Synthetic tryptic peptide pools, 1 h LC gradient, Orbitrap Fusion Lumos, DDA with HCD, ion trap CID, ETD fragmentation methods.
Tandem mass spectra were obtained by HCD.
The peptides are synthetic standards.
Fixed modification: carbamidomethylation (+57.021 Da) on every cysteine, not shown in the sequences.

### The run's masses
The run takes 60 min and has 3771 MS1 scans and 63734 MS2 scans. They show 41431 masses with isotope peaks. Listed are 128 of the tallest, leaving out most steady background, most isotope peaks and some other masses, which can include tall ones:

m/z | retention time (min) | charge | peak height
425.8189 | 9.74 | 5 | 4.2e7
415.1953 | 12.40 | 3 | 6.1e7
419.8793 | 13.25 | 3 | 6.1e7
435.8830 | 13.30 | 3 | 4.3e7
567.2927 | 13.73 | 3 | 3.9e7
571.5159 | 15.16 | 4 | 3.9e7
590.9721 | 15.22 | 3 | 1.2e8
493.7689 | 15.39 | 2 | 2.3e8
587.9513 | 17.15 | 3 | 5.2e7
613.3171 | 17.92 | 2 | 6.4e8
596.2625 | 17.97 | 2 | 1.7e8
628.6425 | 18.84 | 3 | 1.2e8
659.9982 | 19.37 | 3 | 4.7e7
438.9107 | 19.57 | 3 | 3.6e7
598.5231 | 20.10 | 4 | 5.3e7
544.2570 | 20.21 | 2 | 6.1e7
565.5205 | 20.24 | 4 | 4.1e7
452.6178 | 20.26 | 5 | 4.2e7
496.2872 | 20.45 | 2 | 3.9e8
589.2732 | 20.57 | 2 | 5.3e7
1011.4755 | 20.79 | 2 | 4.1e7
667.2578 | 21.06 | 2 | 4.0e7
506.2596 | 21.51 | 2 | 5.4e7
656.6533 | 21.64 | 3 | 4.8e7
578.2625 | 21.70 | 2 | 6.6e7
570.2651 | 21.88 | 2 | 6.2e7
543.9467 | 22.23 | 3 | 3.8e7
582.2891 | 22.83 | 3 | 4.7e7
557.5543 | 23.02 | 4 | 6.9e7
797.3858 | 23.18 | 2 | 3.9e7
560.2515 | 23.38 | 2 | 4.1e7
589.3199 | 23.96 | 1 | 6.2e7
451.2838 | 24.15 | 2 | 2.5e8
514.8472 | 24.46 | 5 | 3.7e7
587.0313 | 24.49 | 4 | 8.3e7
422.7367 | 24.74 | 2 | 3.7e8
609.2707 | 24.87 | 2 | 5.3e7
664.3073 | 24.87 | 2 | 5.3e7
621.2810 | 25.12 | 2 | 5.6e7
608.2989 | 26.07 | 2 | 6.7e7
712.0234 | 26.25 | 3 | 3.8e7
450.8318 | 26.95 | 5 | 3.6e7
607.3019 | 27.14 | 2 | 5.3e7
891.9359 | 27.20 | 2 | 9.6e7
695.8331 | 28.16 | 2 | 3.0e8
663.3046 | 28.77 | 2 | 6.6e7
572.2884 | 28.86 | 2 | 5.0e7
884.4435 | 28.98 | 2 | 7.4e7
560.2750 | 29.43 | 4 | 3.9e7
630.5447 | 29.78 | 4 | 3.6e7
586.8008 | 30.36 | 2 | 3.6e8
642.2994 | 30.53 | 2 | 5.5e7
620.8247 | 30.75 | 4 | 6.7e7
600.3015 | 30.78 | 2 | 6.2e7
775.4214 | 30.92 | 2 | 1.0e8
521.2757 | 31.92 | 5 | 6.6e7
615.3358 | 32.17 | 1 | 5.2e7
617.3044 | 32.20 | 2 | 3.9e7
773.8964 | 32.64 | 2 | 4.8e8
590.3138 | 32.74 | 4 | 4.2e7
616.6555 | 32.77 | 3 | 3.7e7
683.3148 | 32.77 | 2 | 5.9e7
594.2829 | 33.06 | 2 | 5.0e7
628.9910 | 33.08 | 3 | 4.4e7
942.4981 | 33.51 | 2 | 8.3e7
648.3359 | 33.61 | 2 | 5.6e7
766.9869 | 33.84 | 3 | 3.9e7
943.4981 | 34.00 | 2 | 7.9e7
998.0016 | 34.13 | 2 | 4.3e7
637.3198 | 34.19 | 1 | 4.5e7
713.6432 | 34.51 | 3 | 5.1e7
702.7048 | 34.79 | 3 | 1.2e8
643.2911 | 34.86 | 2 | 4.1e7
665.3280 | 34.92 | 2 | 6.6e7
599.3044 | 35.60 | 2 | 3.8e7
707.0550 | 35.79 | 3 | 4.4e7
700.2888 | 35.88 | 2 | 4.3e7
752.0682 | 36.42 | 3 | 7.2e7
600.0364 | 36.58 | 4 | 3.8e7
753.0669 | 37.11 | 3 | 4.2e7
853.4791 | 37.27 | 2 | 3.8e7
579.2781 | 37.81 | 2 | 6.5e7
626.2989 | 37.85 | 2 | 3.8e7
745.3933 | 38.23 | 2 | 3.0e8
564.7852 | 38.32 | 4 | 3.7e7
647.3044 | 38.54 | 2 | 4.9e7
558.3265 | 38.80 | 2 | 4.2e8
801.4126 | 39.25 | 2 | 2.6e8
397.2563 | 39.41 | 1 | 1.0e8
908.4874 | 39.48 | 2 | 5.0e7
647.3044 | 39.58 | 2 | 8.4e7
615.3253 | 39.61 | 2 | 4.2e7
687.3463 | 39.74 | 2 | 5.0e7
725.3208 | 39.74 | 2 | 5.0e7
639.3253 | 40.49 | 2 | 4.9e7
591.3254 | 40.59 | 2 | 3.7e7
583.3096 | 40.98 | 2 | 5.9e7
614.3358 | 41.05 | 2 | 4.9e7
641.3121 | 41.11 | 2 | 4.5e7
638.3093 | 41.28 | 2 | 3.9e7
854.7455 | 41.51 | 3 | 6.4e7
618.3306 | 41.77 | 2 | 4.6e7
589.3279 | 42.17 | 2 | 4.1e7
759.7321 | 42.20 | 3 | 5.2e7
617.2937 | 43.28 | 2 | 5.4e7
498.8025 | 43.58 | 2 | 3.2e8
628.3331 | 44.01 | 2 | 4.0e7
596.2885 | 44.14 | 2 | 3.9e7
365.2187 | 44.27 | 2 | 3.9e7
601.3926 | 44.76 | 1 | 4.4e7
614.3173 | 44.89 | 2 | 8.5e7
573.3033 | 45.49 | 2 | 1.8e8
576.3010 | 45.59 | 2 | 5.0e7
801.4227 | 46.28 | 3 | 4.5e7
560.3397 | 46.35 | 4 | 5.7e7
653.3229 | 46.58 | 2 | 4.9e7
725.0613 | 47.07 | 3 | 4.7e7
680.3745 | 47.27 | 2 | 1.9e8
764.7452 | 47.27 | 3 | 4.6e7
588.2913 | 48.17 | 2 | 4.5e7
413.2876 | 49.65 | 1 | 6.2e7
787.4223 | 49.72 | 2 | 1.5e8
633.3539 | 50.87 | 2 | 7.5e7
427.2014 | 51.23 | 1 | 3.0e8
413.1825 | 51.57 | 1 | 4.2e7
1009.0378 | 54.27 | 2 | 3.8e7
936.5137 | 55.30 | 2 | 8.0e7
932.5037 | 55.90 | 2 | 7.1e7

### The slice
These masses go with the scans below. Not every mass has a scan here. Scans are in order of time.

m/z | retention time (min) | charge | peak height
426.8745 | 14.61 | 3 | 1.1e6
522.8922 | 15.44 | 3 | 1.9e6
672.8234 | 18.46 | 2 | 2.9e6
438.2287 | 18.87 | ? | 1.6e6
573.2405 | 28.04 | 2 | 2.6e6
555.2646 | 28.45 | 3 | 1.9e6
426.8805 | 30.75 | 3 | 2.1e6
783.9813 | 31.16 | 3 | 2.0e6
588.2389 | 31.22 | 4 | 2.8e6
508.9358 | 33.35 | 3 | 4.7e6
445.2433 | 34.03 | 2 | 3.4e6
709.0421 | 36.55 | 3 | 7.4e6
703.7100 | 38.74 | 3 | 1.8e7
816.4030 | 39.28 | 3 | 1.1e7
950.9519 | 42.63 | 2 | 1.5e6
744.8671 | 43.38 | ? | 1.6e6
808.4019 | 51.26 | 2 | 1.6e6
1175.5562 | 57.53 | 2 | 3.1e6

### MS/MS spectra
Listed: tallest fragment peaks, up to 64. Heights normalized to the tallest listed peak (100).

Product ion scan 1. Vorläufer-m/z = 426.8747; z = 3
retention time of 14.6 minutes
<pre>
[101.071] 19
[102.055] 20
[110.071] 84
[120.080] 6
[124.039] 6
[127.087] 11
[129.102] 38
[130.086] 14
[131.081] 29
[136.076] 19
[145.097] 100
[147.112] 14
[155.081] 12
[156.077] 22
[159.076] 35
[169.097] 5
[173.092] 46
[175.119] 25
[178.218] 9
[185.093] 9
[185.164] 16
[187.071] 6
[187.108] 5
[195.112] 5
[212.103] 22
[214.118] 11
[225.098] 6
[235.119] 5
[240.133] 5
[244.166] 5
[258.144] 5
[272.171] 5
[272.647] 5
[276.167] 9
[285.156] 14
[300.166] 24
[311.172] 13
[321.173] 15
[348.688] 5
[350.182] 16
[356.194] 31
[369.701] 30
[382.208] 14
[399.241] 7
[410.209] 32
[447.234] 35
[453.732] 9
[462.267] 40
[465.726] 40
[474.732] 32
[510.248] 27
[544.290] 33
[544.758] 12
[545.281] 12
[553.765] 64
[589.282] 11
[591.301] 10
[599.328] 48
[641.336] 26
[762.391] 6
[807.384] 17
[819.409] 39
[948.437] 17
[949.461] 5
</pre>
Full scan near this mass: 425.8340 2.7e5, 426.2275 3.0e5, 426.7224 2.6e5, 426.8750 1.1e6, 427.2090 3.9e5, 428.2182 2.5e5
Top hit: TASAEGYHSVTR - 0.99
Assignments:
<pre>
[101.071] 19 (?)
[102.055] 20 (imm E)
[110.071] 84 (imm H)
[120.080] 6 (?)
[124.039] 6 (?)
[127.087] 11 (?)
[129.102] 38 (?)
[130.086] 14 (?)
[131.081] 29 (internal AS-CO)
[136.076] 19 (imm Y)
[145.097] 100 (a2)
[147.112] 14 (?)
[155.081] 12 (b2-H2O)
[156.077] 22 (?)
[159.076] 35 (internal AS)
[169.097] 5 (internal SV-H2O)
[173.092] 46 (b2)
[175.119] 25 (y1)
[178.218] 9 (?)
[185.093] 9 (?)
[185.164] 16 (?)
[187.071] 6 (internal EG)
[187.108] 5 (internal SV)
[195.112] 5 (?)
[212.103] 22 (?)
[214.118] 11 (?)
[225.098] 6 (internal HS)
[235.119] 5 (?)
[240.133] 5 (?)
[244.166] 5 (?)
[258.144] 5 (?)
[272.171] 5 (?)
[272.647] 5 (?)
[276.167] 9 (y2)
[285.156] 14 (?)
[300.166] 24 (y5++)
[311.172] 13 (?)
[321.173] 15 (?)
[348.688] 5 (?)
[350.182] 16 (?)
[356.194] 31 (?)
[369.701] 30 (?)
[382.208] 14 (?)
[399.241] 7 (?)
[410.209] 32 (y7++)
[447.234] 35 (?)
[453.732] 9 (?)
[462.267] 40 (y4)
[465.726] 40 (y8-H2O++)
[474.732] 32 (y8++)
[510.248] 27 (y9++)
[544.290] 33 (?)
[544.758] 12 (y10-H2O++)
[545.281] 12 (?)
[553.765] 64 (y10++)
[589.282] 11 (y11++)
[591.301] 10 (?)
[599.328] 48 (y5)
[641.336] 26 (?)
[762.391] 6 (y6)
[807.384] 17 (?)
[819.409] 39 (y7)
[948.437] 17 (?)
[949.461] 5 (?)
</pre>

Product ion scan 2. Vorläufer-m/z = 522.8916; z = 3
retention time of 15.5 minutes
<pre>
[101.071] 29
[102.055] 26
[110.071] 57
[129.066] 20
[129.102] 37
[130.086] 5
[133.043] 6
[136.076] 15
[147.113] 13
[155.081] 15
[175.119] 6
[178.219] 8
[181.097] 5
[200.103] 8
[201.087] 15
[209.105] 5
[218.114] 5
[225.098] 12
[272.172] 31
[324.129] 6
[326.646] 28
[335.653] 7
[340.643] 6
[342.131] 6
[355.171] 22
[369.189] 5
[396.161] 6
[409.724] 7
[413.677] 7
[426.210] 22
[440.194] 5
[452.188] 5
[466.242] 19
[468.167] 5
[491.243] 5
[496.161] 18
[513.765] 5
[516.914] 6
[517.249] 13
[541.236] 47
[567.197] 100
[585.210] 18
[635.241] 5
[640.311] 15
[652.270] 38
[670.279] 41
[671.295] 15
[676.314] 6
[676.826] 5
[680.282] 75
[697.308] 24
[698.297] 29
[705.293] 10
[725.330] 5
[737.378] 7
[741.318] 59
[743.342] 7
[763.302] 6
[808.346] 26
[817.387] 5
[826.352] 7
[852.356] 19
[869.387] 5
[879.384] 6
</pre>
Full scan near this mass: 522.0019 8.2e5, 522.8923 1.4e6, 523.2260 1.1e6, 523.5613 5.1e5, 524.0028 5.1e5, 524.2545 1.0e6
Top hit: ECSHALQAEDAHQA - 0.99
Assignments:
<pre>
[101.071] 29 (imm Q)
[102.055] 26 (a1)
[110.071] 57 (imm H)
[129.066] 20 (?)
[129.102] 37 (?)
[130.086] 5 (?)
[133.043] 6 (imm C(cam))
[136.076] 15 (?)
[147.113] 13 (?)
[155.081] 15 (?)
[175.119] 6 (?)
[178.219] 8 (?)
[181.097] 5 (?)
[200.103] 8 (y2-H2O)
[201.087] 15 (y2-NH3)
[209.105] 5 (internal HA)
[218.114] 5 (y2)
[225.098] 12 (internal SH)
[272.172] 31 (?)
[324.129] 6 (internal DAH)
[326.646] 28 (?)
[335.653] 7 (?)
[340.643] 6 (b6-H2O++)
[342.131] 6 (?)
[355.171] 22 (y3)
[369.189] 5 (?)
[396.161] 6 (?)
[409.724] 7 (?)
[413.677] 7 (b7++)
[426.210] 22 (y4)
[440.194] 5 (b8-H2O++)
[452.188] 5 (internal DAHQ)
[466.242] 19 (?)
[468.167] 5 (?)
[491.243] 5 (?)
[496.161] 18 (b4-H2O)
[513.765] 5 (?)
[516.914] 6 (?)
[517.249] 13 (?)
[541.236] 47 (y5)
[567.197] 100 (b5-H2O)
[585.210] 18 (b5)
[635.241] 5 (?)
[640.311] 15 (?)
[652.270] 38 (y6-H2O)
[670.279] 41 (y6)
[671.295] 15 (?)
[676.314] 6 (?)
[676.826] 5 (?)
[680.282] 75 (b6-H2O)
[697.308] 24 (?)
[698.297] 29 (b6)
[705.293] 10 (?)
[725.330] 5 (?)
[737.378] 7 (?)
[741.318] 59 (y7)
[743.342] 7 (?)
[763.302] 6 (?)
[808.346] 26 (b7-H2O)
[817.387] 5 (?)
[826.352] 7 (b7)
[852.356] 19 (y8-NH3)
[869.387] 5 (?)
[879.384] 6 (b8-H2O)
</pre>

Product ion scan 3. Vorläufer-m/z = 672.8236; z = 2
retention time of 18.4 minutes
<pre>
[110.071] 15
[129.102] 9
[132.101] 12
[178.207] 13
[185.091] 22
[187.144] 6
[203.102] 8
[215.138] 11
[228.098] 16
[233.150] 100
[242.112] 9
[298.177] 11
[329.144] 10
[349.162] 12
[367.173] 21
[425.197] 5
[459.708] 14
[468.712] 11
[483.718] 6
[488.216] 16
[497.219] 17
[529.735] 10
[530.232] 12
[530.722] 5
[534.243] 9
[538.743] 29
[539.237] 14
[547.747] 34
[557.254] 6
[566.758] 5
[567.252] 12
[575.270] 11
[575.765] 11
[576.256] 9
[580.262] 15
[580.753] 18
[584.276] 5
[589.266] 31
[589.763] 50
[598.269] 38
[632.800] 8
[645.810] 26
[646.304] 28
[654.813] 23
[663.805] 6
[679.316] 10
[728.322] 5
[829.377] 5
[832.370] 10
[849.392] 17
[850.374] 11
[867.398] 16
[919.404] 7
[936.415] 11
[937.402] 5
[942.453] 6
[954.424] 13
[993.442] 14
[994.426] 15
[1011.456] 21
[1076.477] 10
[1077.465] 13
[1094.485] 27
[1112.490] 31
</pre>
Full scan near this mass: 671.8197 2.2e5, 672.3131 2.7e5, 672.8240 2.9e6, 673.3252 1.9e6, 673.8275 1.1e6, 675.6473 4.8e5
Top hit: QTHPTNSTSGTTL - 0.99
Assignments:
<pre>
[110.071] 15 (imm H)
[129.102] 9 (?)
[132.101] 12 (y1)
[178.207] 13 (?)
[185.091] 22 (internal TT-H2O)
[187.144] 6 (?)
[203.102] 8 (internal TT)
[215.138] 11 (y2-H2O)
[228.098] 16 (?)
[233.150] 100 (y2)
[242.112] 9 (?)
[298.177] 11 (?)
[329.144] 10 (?)
[349.162] 12 (b3-H2O)
[367.173] 21 (b3)
[425.197] 5 (b8-H2O++)
[459.708] 14 (?)
[468.712] 11 (b9-H2O++)
[483.718] 6 (?)
[488.216] 16 (?)
[497.219] 17 (b10-H2O++)
[529.735] 10 (?)
[530.232] 12 (?)
[530.722] 5 (?)
[534.243] 9 (?)
[538.743] 29 (?)
[539.237] 14 (?)
[547.747] 34 (b11-H2O++)
[557.254] 6 (?)
[566.758] 5 (?)
[567.252] 12 (?)
[575.270] 11 (?)
[575.765] 11 (?)
[576.256] 9 (?)
[580.262] 15 (?)
[580.753] 18 (?)
[584.276] 5 (?)
[589.266] 31 (?)
[589.763] 50 (?)
[598.269] 38 (b12-H2O++)
[632.800] 8 (?)
[645.810] 26 (?)
[646.304] 28 (?)
[654.813] 23 (?)
[663.805] 6 (parent-H2O++)
[679.316] 10 (b6)
[728.322] 5 (?)
[829.377] 5 (?)
[832.370] 10 (?)
[849.392] 17 (b8-H2O)
[850.374] 11 (b8-NH3)
[867.398] 16 (b8)
[919.404] 7 (?)
[936.415] 11 (b9-H2O)
[937.402] 5 (b9-NH3)
[942.453] 6 (?)
[954.424] 13 (b9)
[993.442] 14 (b10-H2O)
[994.426] 15 (b10-NH3)
[1011.456] 21 (b10)
[1076.477] 10 (?)
[1077.465] 13 (?)
[1094.485] 27 (b11-H2O)
[1112.490] 31 (b11)
</pre>

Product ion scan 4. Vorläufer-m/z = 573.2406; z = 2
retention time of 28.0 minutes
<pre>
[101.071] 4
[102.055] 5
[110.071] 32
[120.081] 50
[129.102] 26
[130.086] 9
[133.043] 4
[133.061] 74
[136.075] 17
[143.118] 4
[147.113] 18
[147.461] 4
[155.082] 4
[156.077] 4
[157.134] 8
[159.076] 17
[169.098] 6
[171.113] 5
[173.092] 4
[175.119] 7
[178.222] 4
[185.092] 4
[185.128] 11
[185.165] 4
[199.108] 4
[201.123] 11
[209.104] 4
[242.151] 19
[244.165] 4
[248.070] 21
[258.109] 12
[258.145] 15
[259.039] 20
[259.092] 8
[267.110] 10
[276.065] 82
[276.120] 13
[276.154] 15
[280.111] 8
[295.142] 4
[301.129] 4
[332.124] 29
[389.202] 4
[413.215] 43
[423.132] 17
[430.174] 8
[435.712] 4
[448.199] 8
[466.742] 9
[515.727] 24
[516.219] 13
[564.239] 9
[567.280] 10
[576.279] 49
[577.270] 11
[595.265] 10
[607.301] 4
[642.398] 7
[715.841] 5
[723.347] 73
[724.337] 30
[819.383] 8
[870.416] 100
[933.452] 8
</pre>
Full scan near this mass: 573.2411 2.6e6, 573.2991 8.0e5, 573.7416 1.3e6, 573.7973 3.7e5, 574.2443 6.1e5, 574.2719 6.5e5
Top hit: DCFFYHEK - 0.99
Assignments:
<pre>
[101.071] 4 (?)
[102.055] 5 (imm E)
[110.071] 32 (imm H)
[120.081] 50 (imm F)
[129.102] 26 (y1-H2O)
[130.086] 9 (y1-NH3)
[133.043] 4 (imm C(cam))
[133.061] 74 (?)
[136.075] 17 (imm Y)
[143.118] 4 (?)
[147.113] 18 (y1)
[147.461] 4 (?)
[155.082] 4 (?)
[156.077] 4 (?)
[157.134] 8 (?)
[159.076] 17 (?)
[169.098] 6 (?)
[171.113] 5 (?)
[173.092] 4 (?)
[175.119] 7 (?)
[178.222] 4 (?)
[185.092] 4 (?)
[185.128] 11 (?)
[185.165] 4 (?)
[199.108] 4 (?)
[201.123] 11 (?)
[209.104] 4 (?)
[242.151] 19 (?)
[244.165] 4 (?)
[248.070] 21 (a2)
[258.109] 12 (?)
[258.145] 15 (y2-H2O)
[259.039] 20 (?)
[259.092] 8 (?)
[267.110] 10 (internal HE)
[276.065] 82 (b2)
[276.120] 13 (?)
[276.154] 15 (y2)
[280.111] 8 (?)
[295.142] 4 (internal FF)
[301.129] 4 (internal YH)
[332.124] 29 (?)
[389.202] 4 (?)
[413.215] 43 (y3)
[423.132] 17 (b3)
[430.174] 8 (internal YHE)
[435.712] 4 (y6++)
[448.199] 8 (internal FYH)
[466.742] 9 (?)
[515.727] 24 (y7++)
[516.219] 13 (?)
[564.239] 9 (parent-H2O++)
[567.280] 10 (?)
[576.279] 49 (y4)
[577.270] 11 (?)
[595.265] 10 (internal FFYH)
[607.301] 4 (?)
[642.398] 7 (?)
[715.841] 5 (?)
[723.347] 73 (y5)
[724.337] 30 (?)
[819.383] 8 (?)
[870.416] 100 (y6)
[933.452] 8 (?)
</pre>

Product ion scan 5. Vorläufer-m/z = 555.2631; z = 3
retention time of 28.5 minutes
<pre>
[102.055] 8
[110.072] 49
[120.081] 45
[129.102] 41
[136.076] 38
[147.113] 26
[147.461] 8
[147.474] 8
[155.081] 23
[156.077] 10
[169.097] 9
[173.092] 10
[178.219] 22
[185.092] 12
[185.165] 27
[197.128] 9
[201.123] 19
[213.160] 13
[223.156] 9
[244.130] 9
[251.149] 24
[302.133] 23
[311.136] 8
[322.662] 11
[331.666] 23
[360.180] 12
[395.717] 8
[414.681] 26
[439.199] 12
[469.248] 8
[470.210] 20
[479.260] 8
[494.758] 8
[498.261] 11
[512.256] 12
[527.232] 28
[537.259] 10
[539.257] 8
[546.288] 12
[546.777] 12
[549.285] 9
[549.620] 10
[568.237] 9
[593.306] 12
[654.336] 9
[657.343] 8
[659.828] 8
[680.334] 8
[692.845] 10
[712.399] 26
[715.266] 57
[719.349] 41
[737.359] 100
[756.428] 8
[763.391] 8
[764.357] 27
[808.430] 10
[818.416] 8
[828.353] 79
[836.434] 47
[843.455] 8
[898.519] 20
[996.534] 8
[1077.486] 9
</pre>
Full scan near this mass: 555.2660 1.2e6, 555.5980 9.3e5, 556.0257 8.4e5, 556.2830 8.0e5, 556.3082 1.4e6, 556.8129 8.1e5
Top hit: HILDGGSGVIM(ox)EHPGE - 0.99
Assignments:
<pre>
[102.055] 8 (imm E)
[110.072] 49 (imm H)
[120.081] 45 (?)
[129.102] 41 (?)
[136.076] 38 (?)
[147.113] 26 (?)
[147.461] 8 (?)
[147.474] 8 (?)
[155.081] 23 (internal PG)
[156.077] 10 (?)
[169.097] 9 (?)
[173.092] 10 (?)
[178.219] 22 (?)
[185.092] 12 (?)
[185.165] 27 (internal VI-CO)
[197.128] 9 (?)
[201.123] 19 (?)
[213.160] 13 (internal VI)
[223.156] 9 (a2)
[244.130] 9 (internal SGV)
[251.149] 24 (b2)
[302.133] 23 (y3)
[311.136] 8 (?)
[322.662] 11 (?)
[331.666] 23 (b7-H2O++)
[360.180] 12 (b8-H2O++)
[395.717] 8 (?)
[414.681] 26 (y7++)
[439.199] 12 (y4)
[469.248] 8 (?)
[470.210] 20 (?)
[479.260] 8 (b4)
[494.758] 8 (?)
[498.261] 11 (?)
[512.256] 12 (?)
[527.232] 28 (y10-H2O++)
[537.259] 10 (?)
[539.257] 8 (?)
[546.288] 12 (?)
[546.777] 12 (?)
[549.285] 9 (?)
[549.620] 10 (?)
[568.237] 9 (y5)
[593.306] 12 (b6)
[654.336] 9 (?)
[657.343] 8 (?)
[659.828] 8 (?)
[680.334] 8 (b7)
[692.845] 10 (?)
[712.399] 26 (?)
[715.266] 57 (y6)
[719.349] 41 (b8-H2O)
[737.359] 100 (b8)
[756.428] 8 (?)
[763.391] 8 (?)
[764.357] 27 (y7-CH4SO)
[808.430] 10 (a9)
[818.416] 8 (b9-H2O)
[828.353] 79 (y7)
[836.434] 47 (b9)
[843.455] 8 (?)
[898.519] 20 (?)
[996.534] 8 (?)
[1077.486] 9 (?)
</pre>

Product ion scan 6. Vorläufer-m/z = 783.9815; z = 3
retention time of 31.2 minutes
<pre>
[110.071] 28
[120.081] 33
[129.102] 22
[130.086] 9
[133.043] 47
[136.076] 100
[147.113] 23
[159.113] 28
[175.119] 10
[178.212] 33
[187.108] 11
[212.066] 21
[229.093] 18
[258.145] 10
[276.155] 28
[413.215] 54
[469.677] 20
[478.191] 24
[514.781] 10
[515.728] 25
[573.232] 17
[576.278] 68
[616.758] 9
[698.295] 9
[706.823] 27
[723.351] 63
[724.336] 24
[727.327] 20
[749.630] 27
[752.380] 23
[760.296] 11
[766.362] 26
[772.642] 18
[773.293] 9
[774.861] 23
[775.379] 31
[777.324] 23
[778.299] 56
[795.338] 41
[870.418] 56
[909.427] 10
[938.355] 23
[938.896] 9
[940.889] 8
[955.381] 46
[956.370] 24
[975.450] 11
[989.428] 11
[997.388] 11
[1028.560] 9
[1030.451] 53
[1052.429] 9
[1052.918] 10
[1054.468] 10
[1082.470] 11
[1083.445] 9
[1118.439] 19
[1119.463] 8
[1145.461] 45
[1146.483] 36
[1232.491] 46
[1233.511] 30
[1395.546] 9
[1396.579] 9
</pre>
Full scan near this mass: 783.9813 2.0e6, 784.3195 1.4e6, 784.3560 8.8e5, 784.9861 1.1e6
Compared with scan 4, this peptide measures about 1204.46 Da heavier. Shared peaks include scan 4's y1, y2, y3, y4, y5, y6 and y7++.
Top hit: NNQDHSVCYSDCFFYHEK - 0.99
Assignments:
<pre>
[110.071] 28 (imm H)
[120.081] 33 (imm F)
[129.102] 22 (y1-H2O)
[130.086] 9 (y1-NH3)
[133.043] 47 (imm C(cam))
[136.076] 100 (imm Y)
[147.113] 23 (y1)
[159.113] 28 (internal SV-CO)
[175.119] 10 (?)
[178.212] 33 (?)
[187.108] 11 (internal SV)
[212.066] 21 (b2-NH3)
[229.093] 18 (b2)
[258.145] 10 (y2-H2O)
[276.155] 28 (y2)
[413.215] 54 (y3)
[469.677] 20 (b8-NH3++)
[478.191] 24 (b8++)
[514.781] 10 (?)
[515.728] 25 (y7++)
[573.232] 17 (y8++)
[576.278] 68 (y4)
[616.758] 9 (y9++)
[698.295] 9 (y10++)
[706.823] 27 (?)
[723.351] 63 (y5)
[724.336] 24 (?)
[727.327] 20 (?)
[749.630] 27 (?)
[752.380] 23 (?)
[760.296] 11 (?)
[766.362] 26 (?)
[772.642] 18 (?)
[773.293] 9 (?)
[774.861] 23 (?)
[775.379] 31 (?)
[777.324] 23 (b7-H2O)
[778.299] 56 (y11++)
[795.338] 41 (b7)
[870.418] 56 (y6)
[909.427] 10 (?)
[938.355] 23 (b8-NH3)
[938.896] 9 (?)
[940.889] 8 (?)
[955.381] 46 (b8)
[956.370] 24 (b8 13C)
[975.450] 11 (?)
[989.428] 11 (?)
[997.388] 11 (y15++)
[1028.560] 9 (?)
[1030.451] 53 (y7)
[1052.429] 9 (y16-H2O++)
[1052.918] 10 (y16-NH3++)
[1054.468] 10 (?)
[1082.470] 11 (?)
[1083.445] 9 (?)
[1118.439] 19 (b9)
[1119.463] 8 (?)
[1145.461] 45 (y8)
[1146.483] 36 (y8 13C)
[1232.491] 46 (y9)
[1233.511] 30 (y9 13C)
[1395.546] 9 (y10)
[1396.579] 9 (?)
</pre>

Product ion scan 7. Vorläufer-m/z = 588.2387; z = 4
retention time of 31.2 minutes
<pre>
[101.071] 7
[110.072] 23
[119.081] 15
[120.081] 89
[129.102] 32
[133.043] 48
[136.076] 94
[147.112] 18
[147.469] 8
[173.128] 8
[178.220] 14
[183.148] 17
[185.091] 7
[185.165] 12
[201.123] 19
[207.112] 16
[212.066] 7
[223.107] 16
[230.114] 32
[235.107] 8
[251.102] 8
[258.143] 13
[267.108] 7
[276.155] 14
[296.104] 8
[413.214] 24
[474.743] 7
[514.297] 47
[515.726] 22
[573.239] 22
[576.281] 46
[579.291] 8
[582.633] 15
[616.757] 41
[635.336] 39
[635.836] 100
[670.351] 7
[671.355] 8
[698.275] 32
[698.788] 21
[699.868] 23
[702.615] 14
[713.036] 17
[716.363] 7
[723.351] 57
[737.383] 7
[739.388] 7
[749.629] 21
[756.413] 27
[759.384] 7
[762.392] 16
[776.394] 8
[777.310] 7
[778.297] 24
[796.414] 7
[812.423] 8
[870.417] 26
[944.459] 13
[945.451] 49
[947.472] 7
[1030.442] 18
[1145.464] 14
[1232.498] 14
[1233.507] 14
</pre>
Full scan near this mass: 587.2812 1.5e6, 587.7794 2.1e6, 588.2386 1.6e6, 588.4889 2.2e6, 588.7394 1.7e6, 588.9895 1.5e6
Same neutral mass as scan 6, in a different charge state and at about the same time. The peaks in common include scan 6's y6, y7, y7++, y8, y8++, y9, y9++ and y11++.
Top hit: NNQDHSVCYSDCFFYHEK - 0.99
Assignments:
<pre>
[101.071] 7 (imm Q)
[110.072] 23 (imm H)
[119.081] 15 (?)
[120.081] 89 (imm F)
[129.102] 32 (y1-H2O)
[133.043] 48 (imm C(cam))
[136.076] 94 (imm Y)
[147.112] 18 (y1)
[147.469] 8 (?)
[173.128] 8 (?)
[178.220] 14 (?)
[183.148] 17 (?)
[185.091] 7 (?)
[185.165] 12 (?)
[201.123] 19 (?)
[207.112] 16 (y3++)
[212.066] 7 (b2-NH3)
[223.107] 16 (internal YS-CO)
[230.114] 32 (?)
[235.107] 8 (?)
[251.102] 8 (internal YS)
[258.143] 13 (y2-H2O)
[267.108] 7 (internal HE)
[276.155] 14 (y2)
[296.104] 8 (?)
[413.214] 24 (y3)
[474.743] 7 (?)
[514.297] 47 (?)
[515.726] 22 (y7++)
[573.239] 22 (y8++)
[576.281] 46 (y4)
[579.291] 8 (?)
[582.633] 15 (?)
[616.757] 41 (y9++)
[635.336] 39 (?)
[635.836] 100 (?)
[670.351] 7 (?)
[671.355] 8 (?)
[698.275] 32 (y10++)
[698.788] 21 (y10++ 13C)
[699.868] 23 (?)
[702.615] 14 (?)
[713.036] 17 (?)
[716.363] 7 (?)
[723.351] 57 (y5)
[737.383] 7 (?)
[739.388] 7 (?)
[749.629] 21 (?)
[756.413] 27 (?)
[759.384] 7 (?)
[762.392] 16 (?)
[776.394] 8 (?)
[777.310] 7 (b7-H2O)
[778.297] 24 (y11++)
[796.414] 7 (?)
[812.423] 8 (?)
[870.417] 26 (y6)
[944.459] 13 (?)
[945.451] 49 (?)
[947.472] 7 (?)
[1030.442] 18 (y7)
[1145.464] 14 (y8)
[1232.498] 14 (y9)
[1233.507] 14 (y9 13C)
</pre>

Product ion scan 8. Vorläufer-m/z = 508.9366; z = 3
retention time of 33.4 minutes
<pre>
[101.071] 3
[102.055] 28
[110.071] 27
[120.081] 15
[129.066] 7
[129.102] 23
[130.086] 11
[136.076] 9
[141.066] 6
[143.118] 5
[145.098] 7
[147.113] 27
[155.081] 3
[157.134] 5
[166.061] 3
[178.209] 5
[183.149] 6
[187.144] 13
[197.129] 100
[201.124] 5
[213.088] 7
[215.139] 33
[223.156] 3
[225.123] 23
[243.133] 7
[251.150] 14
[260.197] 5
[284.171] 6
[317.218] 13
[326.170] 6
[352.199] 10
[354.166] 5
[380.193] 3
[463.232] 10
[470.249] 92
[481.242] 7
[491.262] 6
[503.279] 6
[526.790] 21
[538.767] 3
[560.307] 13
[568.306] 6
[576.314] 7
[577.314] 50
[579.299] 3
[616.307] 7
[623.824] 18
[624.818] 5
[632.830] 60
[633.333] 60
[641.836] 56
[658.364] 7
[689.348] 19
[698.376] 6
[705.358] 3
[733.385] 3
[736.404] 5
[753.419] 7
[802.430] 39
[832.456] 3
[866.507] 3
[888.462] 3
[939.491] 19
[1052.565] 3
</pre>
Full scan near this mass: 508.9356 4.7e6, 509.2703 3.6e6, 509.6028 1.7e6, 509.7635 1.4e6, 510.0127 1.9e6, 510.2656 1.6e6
Top hit: ELETIHLENEGLK - 0.99
Assignments:
<pre>
[101.071] 3 (?)
[102.055] 28 (a1)
[110.071] 27 (imm H)
[120.081] 15 (?)
[129.066] 7 (?)
[129.102] 23 (y1-H2O)
[130.086] 11 (y1-NH3)
[136.076] 9 (?)
[141.066] 6 (?)
[143.118] 5 (?)
[145.098] 7 (?)
[147.113] 27 (y1)
[155.081] 3 (?)
[157.134] 5 (?)
[166.061] 3 (?)
[178.209] 5 (?)
[183.149] 6 (?)
[187.144] 13 (?)
[197.129] 100 (?)
[201.124] 5 (?)
[213.088] 7 (?)
[215.139] 33 (a2)
[223.156] 3 (internal IH-CO)
[225.123] 23 (b2-H2O)
[243.133] 7 (b2)
[251.150] 14 (internal IH)
[260.197] 5 (y2)
[284.171] 6 (?)
[317.218] 13 (y3)
[326.170] 6 (?)
[352.199] 10 (internal TIH)
[354.166] 5 (b3-H2O)
[380.193] 3 (internal HLE)
[463.232] 10 (?)
[470.249] 92 (y8++)
[481.242] 7 (internal ETIH)
[491.262] 6 (?)
[503.279] 6 (?)
[526.790] 21 (y9++)
[538.767] 3 (?)
[560.307] 13 (y5)
[568.306] 6 (?)
[576.314] 7 (?)
[577.314] 50 (y10++)
[579.299] 3 (?)
[616.307] 7 (?)
[623.824] 18 (?)
[624.818] 5 (?)
[632.830] 60 (y11-H2O++)
[633.333] 60 (y11-H2O++ 13C)
[641.836] 56 (y11++)
[658.364] 7 (?)
[689.348] 19 (y6)
[698.376] 6 (y12++)
[705.358] 3 (b6-H2O)
[733.385] 3 (?)
[736.404] 5 (?)
[753.419] 7 (?)
[802.430] 39 (y7)
[832.456] 3 (?)
[866.507] 3 (?)
[888.462] 3 (?)
[939.491] 19 (y8)
[1052.565] 3 (y9)
</pre>

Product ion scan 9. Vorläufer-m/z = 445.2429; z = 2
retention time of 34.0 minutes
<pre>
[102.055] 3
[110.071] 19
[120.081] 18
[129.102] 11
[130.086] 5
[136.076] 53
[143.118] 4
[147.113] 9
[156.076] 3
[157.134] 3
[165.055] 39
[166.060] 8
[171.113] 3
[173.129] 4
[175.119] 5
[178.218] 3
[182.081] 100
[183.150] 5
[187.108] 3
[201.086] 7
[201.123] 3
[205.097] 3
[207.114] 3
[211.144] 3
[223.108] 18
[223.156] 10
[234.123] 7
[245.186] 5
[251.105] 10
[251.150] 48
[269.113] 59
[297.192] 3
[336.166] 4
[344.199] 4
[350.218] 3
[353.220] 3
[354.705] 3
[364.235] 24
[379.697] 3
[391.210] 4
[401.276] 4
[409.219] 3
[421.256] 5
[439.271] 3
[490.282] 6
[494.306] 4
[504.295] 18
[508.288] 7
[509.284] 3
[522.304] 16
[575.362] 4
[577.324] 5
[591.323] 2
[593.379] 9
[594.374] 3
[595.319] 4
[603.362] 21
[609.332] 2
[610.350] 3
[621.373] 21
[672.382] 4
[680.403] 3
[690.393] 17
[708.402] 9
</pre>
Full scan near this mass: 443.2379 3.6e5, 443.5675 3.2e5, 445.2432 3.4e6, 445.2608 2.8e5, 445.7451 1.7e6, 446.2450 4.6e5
Top hit: LHLGTVSY - 0.99
Assignments:
<pre>
[102.055] 3 (?)
[110.071] 19 (imm H)
[120.081] 18 (?)
[129.102] 11 (?)
[130.086] 5 (?)
[136.076] 53 (imm Y)
[143.118] 4 (internal LG-CO)
[147.113] 9 (?)
[156.076] 3 (?)
[157.134] 3 (?)
[165.055] 39 (?)
[166.060] 8 (?)
[171.113] 3 (internal LG)
[173.129] 4 (internal TV-CO)
[175.119] 5 (?)
[178.218] 3 (?)
[182.081] 100 (y1)
[183.150] 5 (?)
[187.108] 3 (internal VS)
[201.086] 7 (?)
[201.123] 3 (internal TV)
[205.097] 3 (?)
[207.114] 3 (?)
[211.144] 3 (?)
[223.108] 18 (?)
[223.156] 10 (a2)
[234.123] 7 (?)
[245.186] 5 (?)
[251.105] 10 (y2-H2O)
[251.150] 48 (b2)
[269.113] 59 (y2)
[297.192] 3 (?)
[336.166] 4 (?)
[344.199] 4 (?)
[350.218] 3 (?)
[353.220] 3 (?)
[354.705] 3 (b7++)
[364.235] 24 (b3)
[379.697] 3 (y7-H2O++)
[391.210] 4 (?)
[401.276] 4 (?)
[409.219] 3 (internal HLGT)
[421.256] 5 (b4)
[439.271] 3 (?)
[490.282] 6 (?)
[494.306] 4 (a5)
[504.295] 18 (b5-H2O)
[508.288] 7 (?)
[509.284] 3 (?)
[522.304] 16 (b5)
[575.362] 4 (?)
[577.324] 5 (?)
[591.323] 2 (?)
[593.379] 9 (a6)
[594.374] 3 (a6 13C)
[595.319] 4 (?)
[603.362] 21 (b6-H2O)
[609.332] 2 (?)
[610.350] 3 (?)
[621.373] 21 (b6)
[672.382] 4 (?)
[680.403] 3 (a7)
[690.393] 17 (b7-H2O)
[708.402] 9 (b7)
</pre>

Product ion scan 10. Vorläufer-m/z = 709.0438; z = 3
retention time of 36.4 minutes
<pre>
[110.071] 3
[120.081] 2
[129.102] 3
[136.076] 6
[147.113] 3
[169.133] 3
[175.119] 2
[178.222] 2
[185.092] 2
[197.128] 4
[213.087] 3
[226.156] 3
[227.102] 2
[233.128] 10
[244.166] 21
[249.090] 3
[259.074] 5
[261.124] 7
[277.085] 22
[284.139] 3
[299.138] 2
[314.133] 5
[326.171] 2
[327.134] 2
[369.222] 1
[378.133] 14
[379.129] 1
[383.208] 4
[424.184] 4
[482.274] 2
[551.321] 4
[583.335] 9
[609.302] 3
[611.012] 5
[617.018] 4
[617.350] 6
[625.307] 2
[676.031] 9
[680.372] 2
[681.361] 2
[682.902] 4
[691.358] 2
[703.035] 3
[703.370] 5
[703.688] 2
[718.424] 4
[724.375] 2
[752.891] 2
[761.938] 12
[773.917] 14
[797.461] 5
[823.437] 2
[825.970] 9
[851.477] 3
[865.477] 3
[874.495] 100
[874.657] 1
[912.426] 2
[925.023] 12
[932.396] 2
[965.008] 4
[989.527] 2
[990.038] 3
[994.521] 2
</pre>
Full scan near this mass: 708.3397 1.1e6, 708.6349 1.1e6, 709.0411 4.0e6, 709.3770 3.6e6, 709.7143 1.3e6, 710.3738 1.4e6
Top hit: M(ox)ETPGASASSLLLPAASRPPR - 0.99
Assignments:
<pre>
[110.071] 3 (?)
[120.081] 2 (?)
[129.102] 3 (?)
[136.076] 6 (?)
[147.113] 3 (?)
[169.133] 3 (?)
[175.119] 2 (y1)
[178.222] 2 (?)
[185.092] 2 (?)
[197.128] 4 (?)
[213.087] 3 (b2-CH4SO)
[226.156] 3 (?)
[227.102] 2 (?)
[233.128] 10 (?)
[244.166] 21 (?)
[249.090] 3 (a2)
[259.074] 5 (b2-H2O)
[261.124] 7 (?)
[277.085] 22 (b2)
[284.139] 3 (?)
[299.138] 2 (?)
[314.133] 5 (b3-CH4SO)
[326.171] 2 (?)
[327.134] 2 (?)
[369.222] 1 (y3)
[378.133] 14 (b3)
[379.129] 1 (?)
[383.208] 4 (?)
[424.184] 4 (?)
[482.274] 2 (?)
[551.321] 4 (?)
[583.335] 9 (y18+++)
[609.302] 3 (?)
[611.012] 5 (?)
[617.018] 4 (y19+++)
[617.350] 6 (y19+++ 13C)
[625.307] 2 (?)
[676.031] 9 (?)
[680.372] 2 (?)
[681.361] 2 (?)
[682.902] 4 (y13++)
[691.358] 2 (?)
[703.035] 3 (parent-H2O+++)
[703.370] 5 (parent-NH3+++)
[703.688] 2 (?)
[718.424] 4 (y14++)
[724.375] 2 (?)
[752.891] 2 (?)
[761.938] 12 (y15++)
[773.917] 14 (?)
[797.461] 5 (y16++)
[823.437] 2 (?)
[825.970] 9 (y17++)
[851.477] 3 (y8)
[865.477] 3 (y18-H2O++)
[874.495] 100 (y18++)
[874.657] 1 (?)
[912.426] 2 (?)
[925.023] 12 (y19++)
[932.396] 2 (?)
[965.008] 4 (?)
[989.527] 2 (y20++)
[990.038] 3 (y20++ 13C)
[994.521] 2 (?)
</pre>

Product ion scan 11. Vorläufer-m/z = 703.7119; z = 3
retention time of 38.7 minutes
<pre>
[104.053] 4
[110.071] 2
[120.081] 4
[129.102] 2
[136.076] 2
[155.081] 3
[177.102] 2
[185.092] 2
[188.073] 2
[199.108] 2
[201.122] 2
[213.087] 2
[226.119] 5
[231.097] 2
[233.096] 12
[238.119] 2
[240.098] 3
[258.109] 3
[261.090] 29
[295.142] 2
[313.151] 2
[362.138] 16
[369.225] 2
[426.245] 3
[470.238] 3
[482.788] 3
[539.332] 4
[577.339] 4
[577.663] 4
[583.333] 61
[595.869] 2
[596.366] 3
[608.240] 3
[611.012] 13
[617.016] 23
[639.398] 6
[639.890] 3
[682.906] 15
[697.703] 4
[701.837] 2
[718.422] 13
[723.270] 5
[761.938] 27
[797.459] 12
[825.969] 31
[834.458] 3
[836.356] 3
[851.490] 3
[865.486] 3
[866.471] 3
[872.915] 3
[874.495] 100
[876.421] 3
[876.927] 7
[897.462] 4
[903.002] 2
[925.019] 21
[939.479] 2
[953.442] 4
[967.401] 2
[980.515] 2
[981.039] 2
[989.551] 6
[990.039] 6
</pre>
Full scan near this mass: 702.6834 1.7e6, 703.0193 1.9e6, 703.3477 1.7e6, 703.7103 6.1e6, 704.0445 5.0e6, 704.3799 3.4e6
Relative to scan 10, this peptide measures about 16.00 Da lighter. The peaks in common include that scan's y14++, y15++, y16++, y17++, y18++, y18+++, y19++ and y19+++. Moved by the same mass: scan 10's b2 to 261.090, b3 to 362.138.
Top hit: METPGASASSLLLPAASRPPR - 0.99
Assignments:
<pre>
[104.053] 4 (imm M)
[110.071] 2 (?)
[120.081] 4 (?)
[129.102] 2 (?)
[136.076] 2 (?)
[155.081] 3 (internal PG)
[177.102] 2 (?)
[185.092] 2 (?)
[188.073] 2 (?)
[199.108] 2 (internal TP)
[201.122] 2 (internal SL)
[213.087] 2 (internal ET-H2O)
[226.119] 5 (internal PGA)
[231.097] 2 (internal ET)
[233.096] 12 (a2)
[238.119] 2 (?)
[240.098] 3 (?)
[258.109] 3 (?)
[261.090] 29 (b2)
[295.142] 2 (?)
[313.151] 2 (internal PGAS)
[362.138] 16 (b3)
[369.225] 2 (y3)
[426.245] 3 (y8++)
[470.238] 3 (?)
[482.788] 3 (y9++)
[539.332] 4 (y10++)
[577.339] 4 (?)
[577.663] 4 (?)
[583.333] 61 (y18+++)
[595.869] 2 (y11++)
[596.366] 3 (y11++ 13C)
[608.240] 3 (?)
[611.012] 13 (?)
[617.016] 23 (y19+++)
[639.398] 6 (?)
[639.890] 3 (?)
[682.906] 15 (y13++)
[697.703] 4 (parent-H2O+++)
[701.837] 2 (?)
[718.422] 13 (y14++)
[723.270] 5 (?)
[761.938] 27 (y15++)
[797.459] 12 (y16++)
[825.969] 31 (y17++)
[834.458] 3 (y8-NH3)
[836.356] 3 (?)
[851.490] 3 (y8)
[865.486] 3 (y18-H2O++)
[866.471] 3 (?)
[872.915] 3 (?)
[874.495] 100 (y18++)
[876.421] 3 (?)
[876.927] 7 (?)
[897.462] 4 (?)
[903.002] 2 (?)
[925.019] 21 (y19++)
[939.479] 2 (?)
[953.442] 4 (?)
[967.401] 2 (?)
[980.515] 2 (?)
[981.039] 2 (?)
[989.551] 6 (?)
[990.039] 6 (?)
</pre>

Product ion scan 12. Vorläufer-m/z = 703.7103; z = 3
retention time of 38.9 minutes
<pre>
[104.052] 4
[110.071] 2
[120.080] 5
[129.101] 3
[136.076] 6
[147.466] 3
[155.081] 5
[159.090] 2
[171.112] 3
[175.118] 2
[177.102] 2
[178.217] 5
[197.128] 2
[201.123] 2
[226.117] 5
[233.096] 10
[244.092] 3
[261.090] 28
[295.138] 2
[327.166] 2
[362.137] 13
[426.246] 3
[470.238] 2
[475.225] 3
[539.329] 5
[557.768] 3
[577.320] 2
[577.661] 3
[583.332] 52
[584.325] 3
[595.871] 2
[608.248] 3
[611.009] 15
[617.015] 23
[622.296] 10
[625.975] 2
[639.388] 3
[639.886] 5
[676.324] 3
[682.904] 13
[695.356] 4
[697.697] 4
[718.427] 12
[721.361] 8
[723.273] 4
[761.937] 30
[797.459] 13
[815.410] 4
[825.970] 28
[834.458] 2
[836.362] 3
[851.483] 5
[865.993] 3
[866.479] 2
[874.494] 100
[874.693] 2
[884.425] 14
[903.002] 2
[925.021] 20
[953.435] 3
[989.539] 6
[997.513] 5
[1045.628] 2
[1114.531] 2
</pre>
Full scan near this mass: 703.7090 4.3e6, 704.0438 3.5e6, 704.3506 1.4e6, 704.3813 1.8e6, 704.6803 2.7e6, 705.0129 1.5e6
The same precursor as scan 11 and at about the same time. The peaks in common include scan 11's y14++, y15++, y16++, y17++, y18++, y18+++, y19++ and y19+++.
Top hit: METPGASASSLLLPAASRPPR - 0.99
Assignments:
<pre>
[104.052] 4 (imm M)
[110.071] 2 (?)
[120.080] 5 (?)
[129.101] 3 (?)
[136.076] 6 (?)
[147.466] 3 (?)
[155.081] 5 (internal PG)
[159.090] 2 (?)
[171.112] 3 (?)
[175.118] 2 (y1)
[177.102] 2 (?)
[178.217] 5 (?)
[197.128] 2 (?)
[201.123] 2 (internal SL)
[226.117] 5 (internal PGA)
[233.096] 10 (a2)
[244.092] 3 (?)
[261.090] 28 (b2)
[295.138] 2 (?)
[327.166] 2 (internal TPGA)
[362.137] 13 (b3)
[426.246] 3 (y8++)
[470.238] 2 (?)
[475.225] 3 (?)
[539.329] 5 (y10++)
[557.768] 3 (?)
[577.320] 2 (?)
[577.661] 3 (?)
[583.332] 52 (y18+++)
[584.325] 3 (?)
[595.871] 2 (y11++)
[608.248] 3 (?)
[611.009] 15 (?)
[617.015] 23 (y19+++)
[622.296] 10 (?)
[625.975] 2 (?)
[639.388] 3 (y12++)
[639.886] 5 (y12++ 13C)
[676.324] 3 (?)
[682.904] 13 (y13++)
[695.356] 4 (?)
[697.697] 4 (?)
[718.427] 12 (y14++)
[721.361] 8 (?)
[723.273] 4 (?)
[761.937] 30 (y15++)
[797.459] 13 (y16++)
[815.410] 4 (?)
[825.970] 28 (y17++)
[834.458] 2 (y8-NH3)
[836.362] 3 (?)
[851.483] 5 (y8)
[865.993] 3 (?)
[866.479] 2 (?)
[874.494] 100 (y18++)
[874.693] 2 (?)
[884.425] 14 (?)
[903.002] 2 (?)
[925.021] 20 (y19++)
[953.435] 3 (?)
[989.539] 6 (y20++)
[997.513] 5 (?)
[1045.628] 2 (?)
[1114.531] 2 (?)
</pre>

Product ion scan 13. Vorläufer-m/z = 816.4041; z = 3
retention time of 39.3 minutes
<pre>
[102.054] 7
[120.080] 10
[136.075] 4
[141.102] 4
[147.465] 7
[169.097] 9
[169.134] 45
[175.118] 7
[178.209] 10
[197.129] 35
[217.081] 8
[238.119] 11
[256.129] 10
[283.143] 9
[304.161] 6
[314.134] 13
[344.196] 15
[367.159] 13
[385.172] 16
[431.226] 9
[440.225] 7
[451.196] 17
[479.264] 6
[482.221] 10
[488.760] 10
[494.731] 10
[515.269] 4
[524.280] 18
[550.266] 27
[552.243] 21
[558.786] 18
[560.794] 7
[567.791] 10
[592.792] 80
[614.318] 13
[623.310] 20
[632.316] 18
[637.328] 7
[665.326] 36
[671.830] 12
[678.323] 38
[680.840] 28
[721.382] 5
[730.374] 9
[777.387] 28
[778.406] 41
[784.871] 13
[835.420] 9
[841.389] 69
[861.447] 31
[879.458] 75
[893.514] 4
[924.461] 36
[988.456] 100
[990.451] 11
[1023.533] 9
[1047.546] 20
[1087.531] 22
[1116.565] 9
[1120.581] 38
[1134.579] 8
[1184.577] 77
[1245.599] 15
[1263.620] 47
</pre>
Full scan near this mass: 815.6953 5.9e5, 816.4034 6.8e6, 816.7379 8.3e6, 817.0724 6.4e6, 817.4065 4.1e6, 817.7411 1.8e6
Top hit: PSETHILTPASEPVFYQVM(ox)ER - 0.99
Assignments:
<pre>
[102.054] 7 (imm E)
[120.080] 10 (imm F)
[136.075] 4 (imm Y)
[141.102] 4 (internal PA-CO)
[147.465] 7 (?)
[169.097] 9 (internal PA)
[169.134] 45 (internal PV-CO)
[175.118] 7 (y1)
[178.209] 10 (?)
[197.129] 35 (internal PV)
[217.081] 8 (internal SE)
[238.119] 11 (internal PAS-H2O)
[256.129] 10 (internal PAS)
[283.143] 9 (?)
[304.161] 6 (y2)
[314.134] 13 (b3)
[344.196] 15 (internal PVF)
[367.159] 13 (?)
[385.172] 16 (internal PASE)
[431.226] 9 (b8-H2O++)
[440.225] 7 (b8++)
[451.196] 17 (y3)
[479.264] 6 (?)
[482.221] 10 (internal PASEP)
[488.760] 10 (b9++)
[494.731] 10 (y7++)
[515.269] 4 (b10-H2O++)
[524.280] 18 (b10++)
[550.266] 27 (y4)
[552.243] 21 (b5)
[558.786] 18 (b11-H2O++)
[560.794] 7 (y9-CH4SO++)
[567.791] 10 (b11++)
[592.792] 80 (y9++)
[614.318] 13 (y5-CH4SO)
[623.310] 20 (b12-H2O++)
[632.316] 18 (b12++)
[637.328] 7 (a6)
[665.326] 36 (b6)
[671.830] 12 (b13-H2O++)
[678.323] 38 (y5)
[680.840] 28 (b13++)
[721.382] 5 (?)
[730.374] 9 (b14++)
[777.387] 28 (y6-CH4SO)
[778.406] 41 (b7)
[784.871] 13 (y13++)
[835.420] 9 (?)
[841.389] 69 (y6)
[861.447] 31 (b8-H2O)
[879.458] 75 (b8)
[893.514] 4 (?)
[924.461] 36 (y7-CH4SO)
[988.456] 100 (y7)
[990.451] 11 (?)
[1023.533] 9 (y8-CH4SO)
[1047.546] 20 (b10)
[1087.531] 22 (y8)
[1116.565] 9 (b11-H2O)
[1120.581] 38 (y9-CH4SO)
[1134.579] 8 (b11)
[1184.577] 77 (y9)
[1245.599] 15 (b12-H2O)
[1263.620] 47 (b12)
</pre>

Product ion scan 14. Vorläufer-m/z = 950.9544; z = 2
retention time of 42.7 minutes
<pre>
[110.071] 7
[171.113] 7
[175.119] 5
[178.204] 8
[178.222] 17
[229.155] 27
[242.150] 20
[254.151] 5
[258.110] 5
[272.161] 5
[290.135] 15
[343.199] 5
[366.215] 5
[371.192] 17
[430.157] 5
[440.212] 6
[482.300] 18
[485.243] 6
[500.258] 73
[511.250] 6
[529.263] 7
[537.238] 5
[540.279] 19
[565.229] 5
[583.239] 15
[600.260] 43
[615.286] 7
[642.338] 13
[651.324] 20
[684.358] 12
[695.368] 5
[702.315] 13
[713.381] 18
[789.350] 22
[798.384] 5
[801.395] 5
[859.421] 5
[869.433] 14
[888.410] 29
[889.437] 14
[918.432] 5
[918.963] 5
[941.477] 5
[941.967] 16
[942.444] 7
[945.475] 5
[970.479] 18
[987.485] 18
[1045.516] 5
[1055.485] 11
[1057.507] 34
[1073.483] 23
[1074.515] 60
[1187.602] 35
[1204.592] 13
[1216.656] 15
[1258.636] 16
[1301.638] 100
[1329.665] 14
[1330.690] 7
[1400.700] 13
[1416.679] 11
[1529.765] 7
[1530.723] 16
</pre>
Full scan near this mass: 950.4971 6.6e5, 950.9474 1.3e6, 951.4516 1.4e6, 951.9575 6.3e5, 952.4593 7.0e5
Top hit: LGAENDPFSTDTLSSHPL - 0.99
Assignments:
<pre>
[110.071] 7 (imm H)
[171.113] 7 (b2)
[175.119] 5 (?)
[178.204] 8 (?)
[178.222] 17 (?)
[229.155] 27 (y2)
[242.150] 20 (b3)
[254.151] 5 (?)
[258.110] 5 (internal GAE)
[272.161] 5 (?)
[290.135] 15 (?)
[343.199] 5 (a4)
[366.215] 5 (y3)
[371.192] 17 (b4)
[430.157] 5 (internal AEND)
[440.212] 6 (?)
[482.300] 18 (?)
[485.243] 6 (b5)
[500.258] 73 (?)
[511.250] 6 (?)
[529.263] 7 (y10++)
[537.238] 5 (?)
[540.279] 19 (y5)
[565.229] 5 (?)
[583.239] 15 (b6-NH3)
[600.260] 43 (b6)
[615.286] 7 (?)
[642.338] 13 (?)
[651.324] 20 (y12++)
[684.358] 12 (?)
[695.368] 5 (?)
[702.315] 13 (?)
[713.381] 18 (?)
[789.350] 22 (?)
[798.384] 5 (?)
[801.395] 5 (?)
[859.421] 5 (?)
[869.433] 14 (y8)
[888.410] 29 (?)
[889.437] 14 (?)
[918.432] 5 (?)
[918.963] 5 (?)
[941.477] 5 (?)
[941.967] 16 (parent-H2O++)
[942.444] 7 (parent-NH3++)
[945.475] 5 (?)
[970.479] 18 (y9)
[987.485] 18 (?)
[1045.516] 5 (?)
[1055.485] 11 (?)
[1057.507] 34 (y10)
[1073.483] 23 (?)
[1074.515] 60 (?)
[1187.602] 35 (?)
[1204.592] 13 (y11)
[1216.656] 15 (?)
[1258.636] 16 (?)
[1301.638] 100 (y12)
[1329.665] 14 (?)
[1330.690] 7 (?)
[1400.700] 13 (?)
[1416.679] 11 (y13)
[1529.765] 7 (?)
[1530.723] 16 (y14)
</pre>

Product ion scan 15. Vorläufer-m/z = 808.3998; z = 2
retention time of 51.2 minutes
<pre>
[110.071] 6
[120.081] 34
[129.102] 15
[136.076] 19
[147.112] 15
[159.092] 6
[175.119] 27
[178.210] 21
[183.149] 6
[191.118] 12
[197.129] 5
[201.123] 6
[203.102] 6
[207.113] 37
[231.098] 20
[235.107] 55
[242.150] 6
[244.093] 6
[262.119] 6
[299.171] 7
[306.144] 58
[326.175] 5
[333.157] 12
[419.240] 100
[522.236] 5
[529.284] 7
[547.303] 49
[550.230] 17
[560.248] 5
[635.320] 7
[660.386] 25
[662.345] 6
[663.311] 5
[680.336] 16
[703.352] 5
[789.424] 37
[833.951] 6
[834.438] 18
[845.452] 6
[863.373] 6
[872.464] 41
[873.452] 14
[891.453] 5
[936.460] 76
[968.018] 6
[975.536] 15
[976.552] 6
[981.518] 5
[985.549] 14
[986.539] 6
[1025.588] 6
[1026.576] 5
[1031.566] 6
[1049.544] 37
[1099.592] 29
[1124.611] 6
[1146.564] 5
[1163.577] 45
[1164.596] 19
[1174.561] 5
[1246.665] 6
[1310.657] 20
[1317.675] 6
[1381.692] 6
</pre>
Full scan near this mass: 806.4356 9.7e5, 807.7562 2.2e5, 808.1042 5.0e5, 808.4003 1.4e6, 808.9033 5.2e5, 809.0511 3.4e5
Top hit: SFAFNIM(ox)EIQPFR - 0.99
Assignments:
<pre>
[110.071] 6 (?)
[120.081] 34 (imm F)
[129.102] 15 (?)
[136.076] 19 (?)
[147.112] 15 (?)
[159.092] 6 (?)
[175.119] 27 (y1)
[178.210] 21 (?)
[183.149] 6 (?)
[191.118] 12 (?)
[197.129] 5 (?)
[201.123] 6 (?)
[203.102] 6 (?)
[207.113] 37 (a2)
[231.098] 20 (?)
[235.107] 55 (b2)
[242.150] 6 (internal IQ)
[244.093] 6 (?)
[262.119] 6 (internal FN)
[299.171] 7 (?)
[306.144] 58 (b3)
[326.175] 5 (?)
[333.157] 12 (internal AFN)
[419.240] 100 (y3)
[522.236] 5 (internal FNIM(ox))
[529.284] 7 (y4-H2O)
[547.303] 49 (y4)
[550.230] 17 (b5-NH3)
[560.248] 5 (?)
[635.320] 7 (?)
[660.386] 25 (y5)
[662.345] 6 (?)
[663.311] 5 (b6-NH3)
[680.336] 16 (b6)
[703.352] 5 (?)
[789.424] 37 (y6)
[833.951] 6 (?)
[834.438] 18 (?)
[845.452] 6 (?)
[863.373] 6 (?)
[872.464] 41 (y7-CH4SO)
[873.452] 14 (?)
[891.453] 5 (?)
[936.460] 76 (y7)
[968.018] 6 (?)
[975.536] 15 (?)
[976.552] 6 (?)
[981.518] 5 (?)
[985.549] 14 (y8-CH4SO)
[986.539] 6 (y8-CH4SO 13C)
[1025.588] 6 (?)
[1026.576] 5 (?)
[1031.566] 6 (?)
[1049.544] 37 (y8)
[1099.592] 29 (y9-CH4SO)
[1124.611] 6 (?)
[1146.564] 5 (y9-NH3)
[1163.577] 45 (y9)
[1164.596] 19 (y9 13C)
[1174.561] 5 (?)
[1246.665] 6 (y10-CH4SO)
[1310.657] 20 (y10)
[1317.675] 6 (?)
[1381.692] 6 (y11)
</pre>

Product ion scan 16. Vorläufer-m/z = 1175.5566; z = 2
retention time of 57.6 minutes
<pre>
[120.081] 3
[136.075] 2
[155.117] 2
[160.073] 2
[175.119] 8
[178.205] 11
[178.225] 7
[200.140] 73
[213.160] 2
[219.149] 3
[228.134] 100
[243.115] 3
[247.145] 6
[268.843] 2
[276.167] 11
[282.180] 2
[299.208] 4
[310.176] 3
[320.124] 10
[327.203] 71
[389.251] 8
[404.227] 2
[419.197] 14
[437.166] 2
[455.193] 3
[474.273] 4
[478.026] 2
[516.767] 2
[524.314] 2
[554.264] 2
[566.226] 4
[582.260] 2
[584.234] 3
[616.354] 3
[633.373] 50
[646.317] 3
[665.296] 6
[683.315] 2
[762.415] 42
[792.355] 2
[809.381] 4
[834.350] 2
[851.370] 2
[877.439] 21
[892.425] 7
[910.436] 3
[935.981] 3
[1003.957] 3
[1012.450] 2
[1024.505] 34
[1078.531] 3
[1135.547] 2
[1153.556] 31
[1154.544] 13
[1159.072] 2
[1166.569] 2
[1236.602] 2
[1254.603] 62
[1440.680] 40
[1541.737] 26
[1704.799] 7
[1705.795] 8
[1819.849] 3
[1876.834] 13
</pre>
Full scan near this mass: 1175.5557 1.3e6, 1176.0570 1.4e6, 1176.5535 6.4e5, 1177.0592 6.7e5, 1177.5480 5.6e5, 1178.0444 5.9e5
Top hit: NIVFGDYTWTEFDEPFLTR - 0.99
Assignments:
<pre>
[120.081] 3 (imm F)
[136.075] 2 (imm Y)
[155.117] 2 (?)
[160.073] 2 (?)
[175.119] 8 (y1)
[178.205] 11 (?)
[178.225] 7 (?)
[200.140] 73 (a2)
[213.160] 2 (internal IV)
[219.149] 3 (internal VF-CO)
[228.134] 100 (b2)
[243.115] 3 (?)
[247.145] 6 (internal VF)
[268.843] 2 (?)
[276.167] 11 (y2)
[282.180] 2 (?)
[299.208] 4 (a3)
[310.176] 3 (b3-NH3)
[320.124] 10 (internal FGD)
[327.203] 71 (b3)
[389.251] 8 (y3)
[404.227] 2 (?)
[419.197] 14 (internal VFGD)
[437.166] 2 (internal GDYT)
[455.193] 3 (?)
[474.273] 4 (b4)
[478.026] 2 (?)
[516.767] 2 (?)
[524.314] 2 (?)
[554.264] 2 (?)
[566.226] 4 (internal DYTW)
[582.260] 2 (?)
[584.234] 3 (?)
[616.354] 3 (y5-NH3)
[633.373] 50 (y5)
[646.317] 3 (b6)
[665.296] 6 (?)
[683.315] 2 (?)
[762.415] 42 (y6)
[792.355] 2 (b7-NH3)
[809.381] 4 (b7)
[834.350] 2 (?)
[851.370] 2 (?)
[877.439] 21 (y7)
[892.425] 7 (b8-H2O)
[910.436] 3 (b8)
[935.981] 3 (?)
[1003.957] 3 (y16-NH3++)
[1012.450] 2 (y16++)
[1024.505] 34 (y8)
[1078.531] 3 (?)
[1135.547] 2 (y9-H2O)
[1153.556] 31 (y9)
[1154.544] 13 (y9 13C)
[1159.072] 2 (?)
[1166.569] 2 (parent-H2O++)
[1236.602] 2 (y10-H2O)
[1254.603] 62 (y10)
[1440.680] 40 (y11)
[1541.737] 26 (y12)
[1704.799] 7 (y13)
[1705.795] 8 (y13 13C)
[1819.849] 3 (?)
[1876.834] 13 (y15)
</pre>

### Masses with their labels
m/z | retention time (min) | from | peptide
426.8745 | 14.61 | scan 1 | TASAEGYHSVTR
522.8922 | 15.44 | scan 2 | ECSHALQAEDAHQA
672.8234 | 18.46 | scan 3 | QTHPTNSTSGTTL
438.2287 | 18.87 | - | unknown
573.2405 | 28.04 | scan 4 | DCFFYHEK
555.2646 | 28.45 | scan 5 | HILDGGSGVIM(ox)EHPGE
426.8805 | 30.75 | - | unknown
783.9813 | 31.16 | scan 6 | NNQDHSVCYSDCFFYHEK
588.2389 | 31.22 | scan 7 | NNQDHSVCYSDCFFYHEK
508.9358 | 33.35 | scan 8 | ELETIHLENEGLK
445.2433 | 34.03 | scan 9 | LHLGTVSY
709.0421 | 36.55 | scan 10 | M(ox)ETPGASASSLLLPAASRPPR
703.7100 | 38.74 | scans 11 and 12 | METPGASASSLLLPAASRPPR
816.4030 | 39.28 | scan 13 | PSETHILTPASEPVFYQVM(ox)ER
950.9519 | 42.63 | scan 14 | LGAENDPFSTDTLSSHPL
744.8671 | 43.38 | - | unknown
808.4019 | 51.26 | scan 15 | SFAFNIM(ox)EIQPFR
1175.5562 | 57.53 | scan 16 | NIVFGDYTWTEFDEPFLTR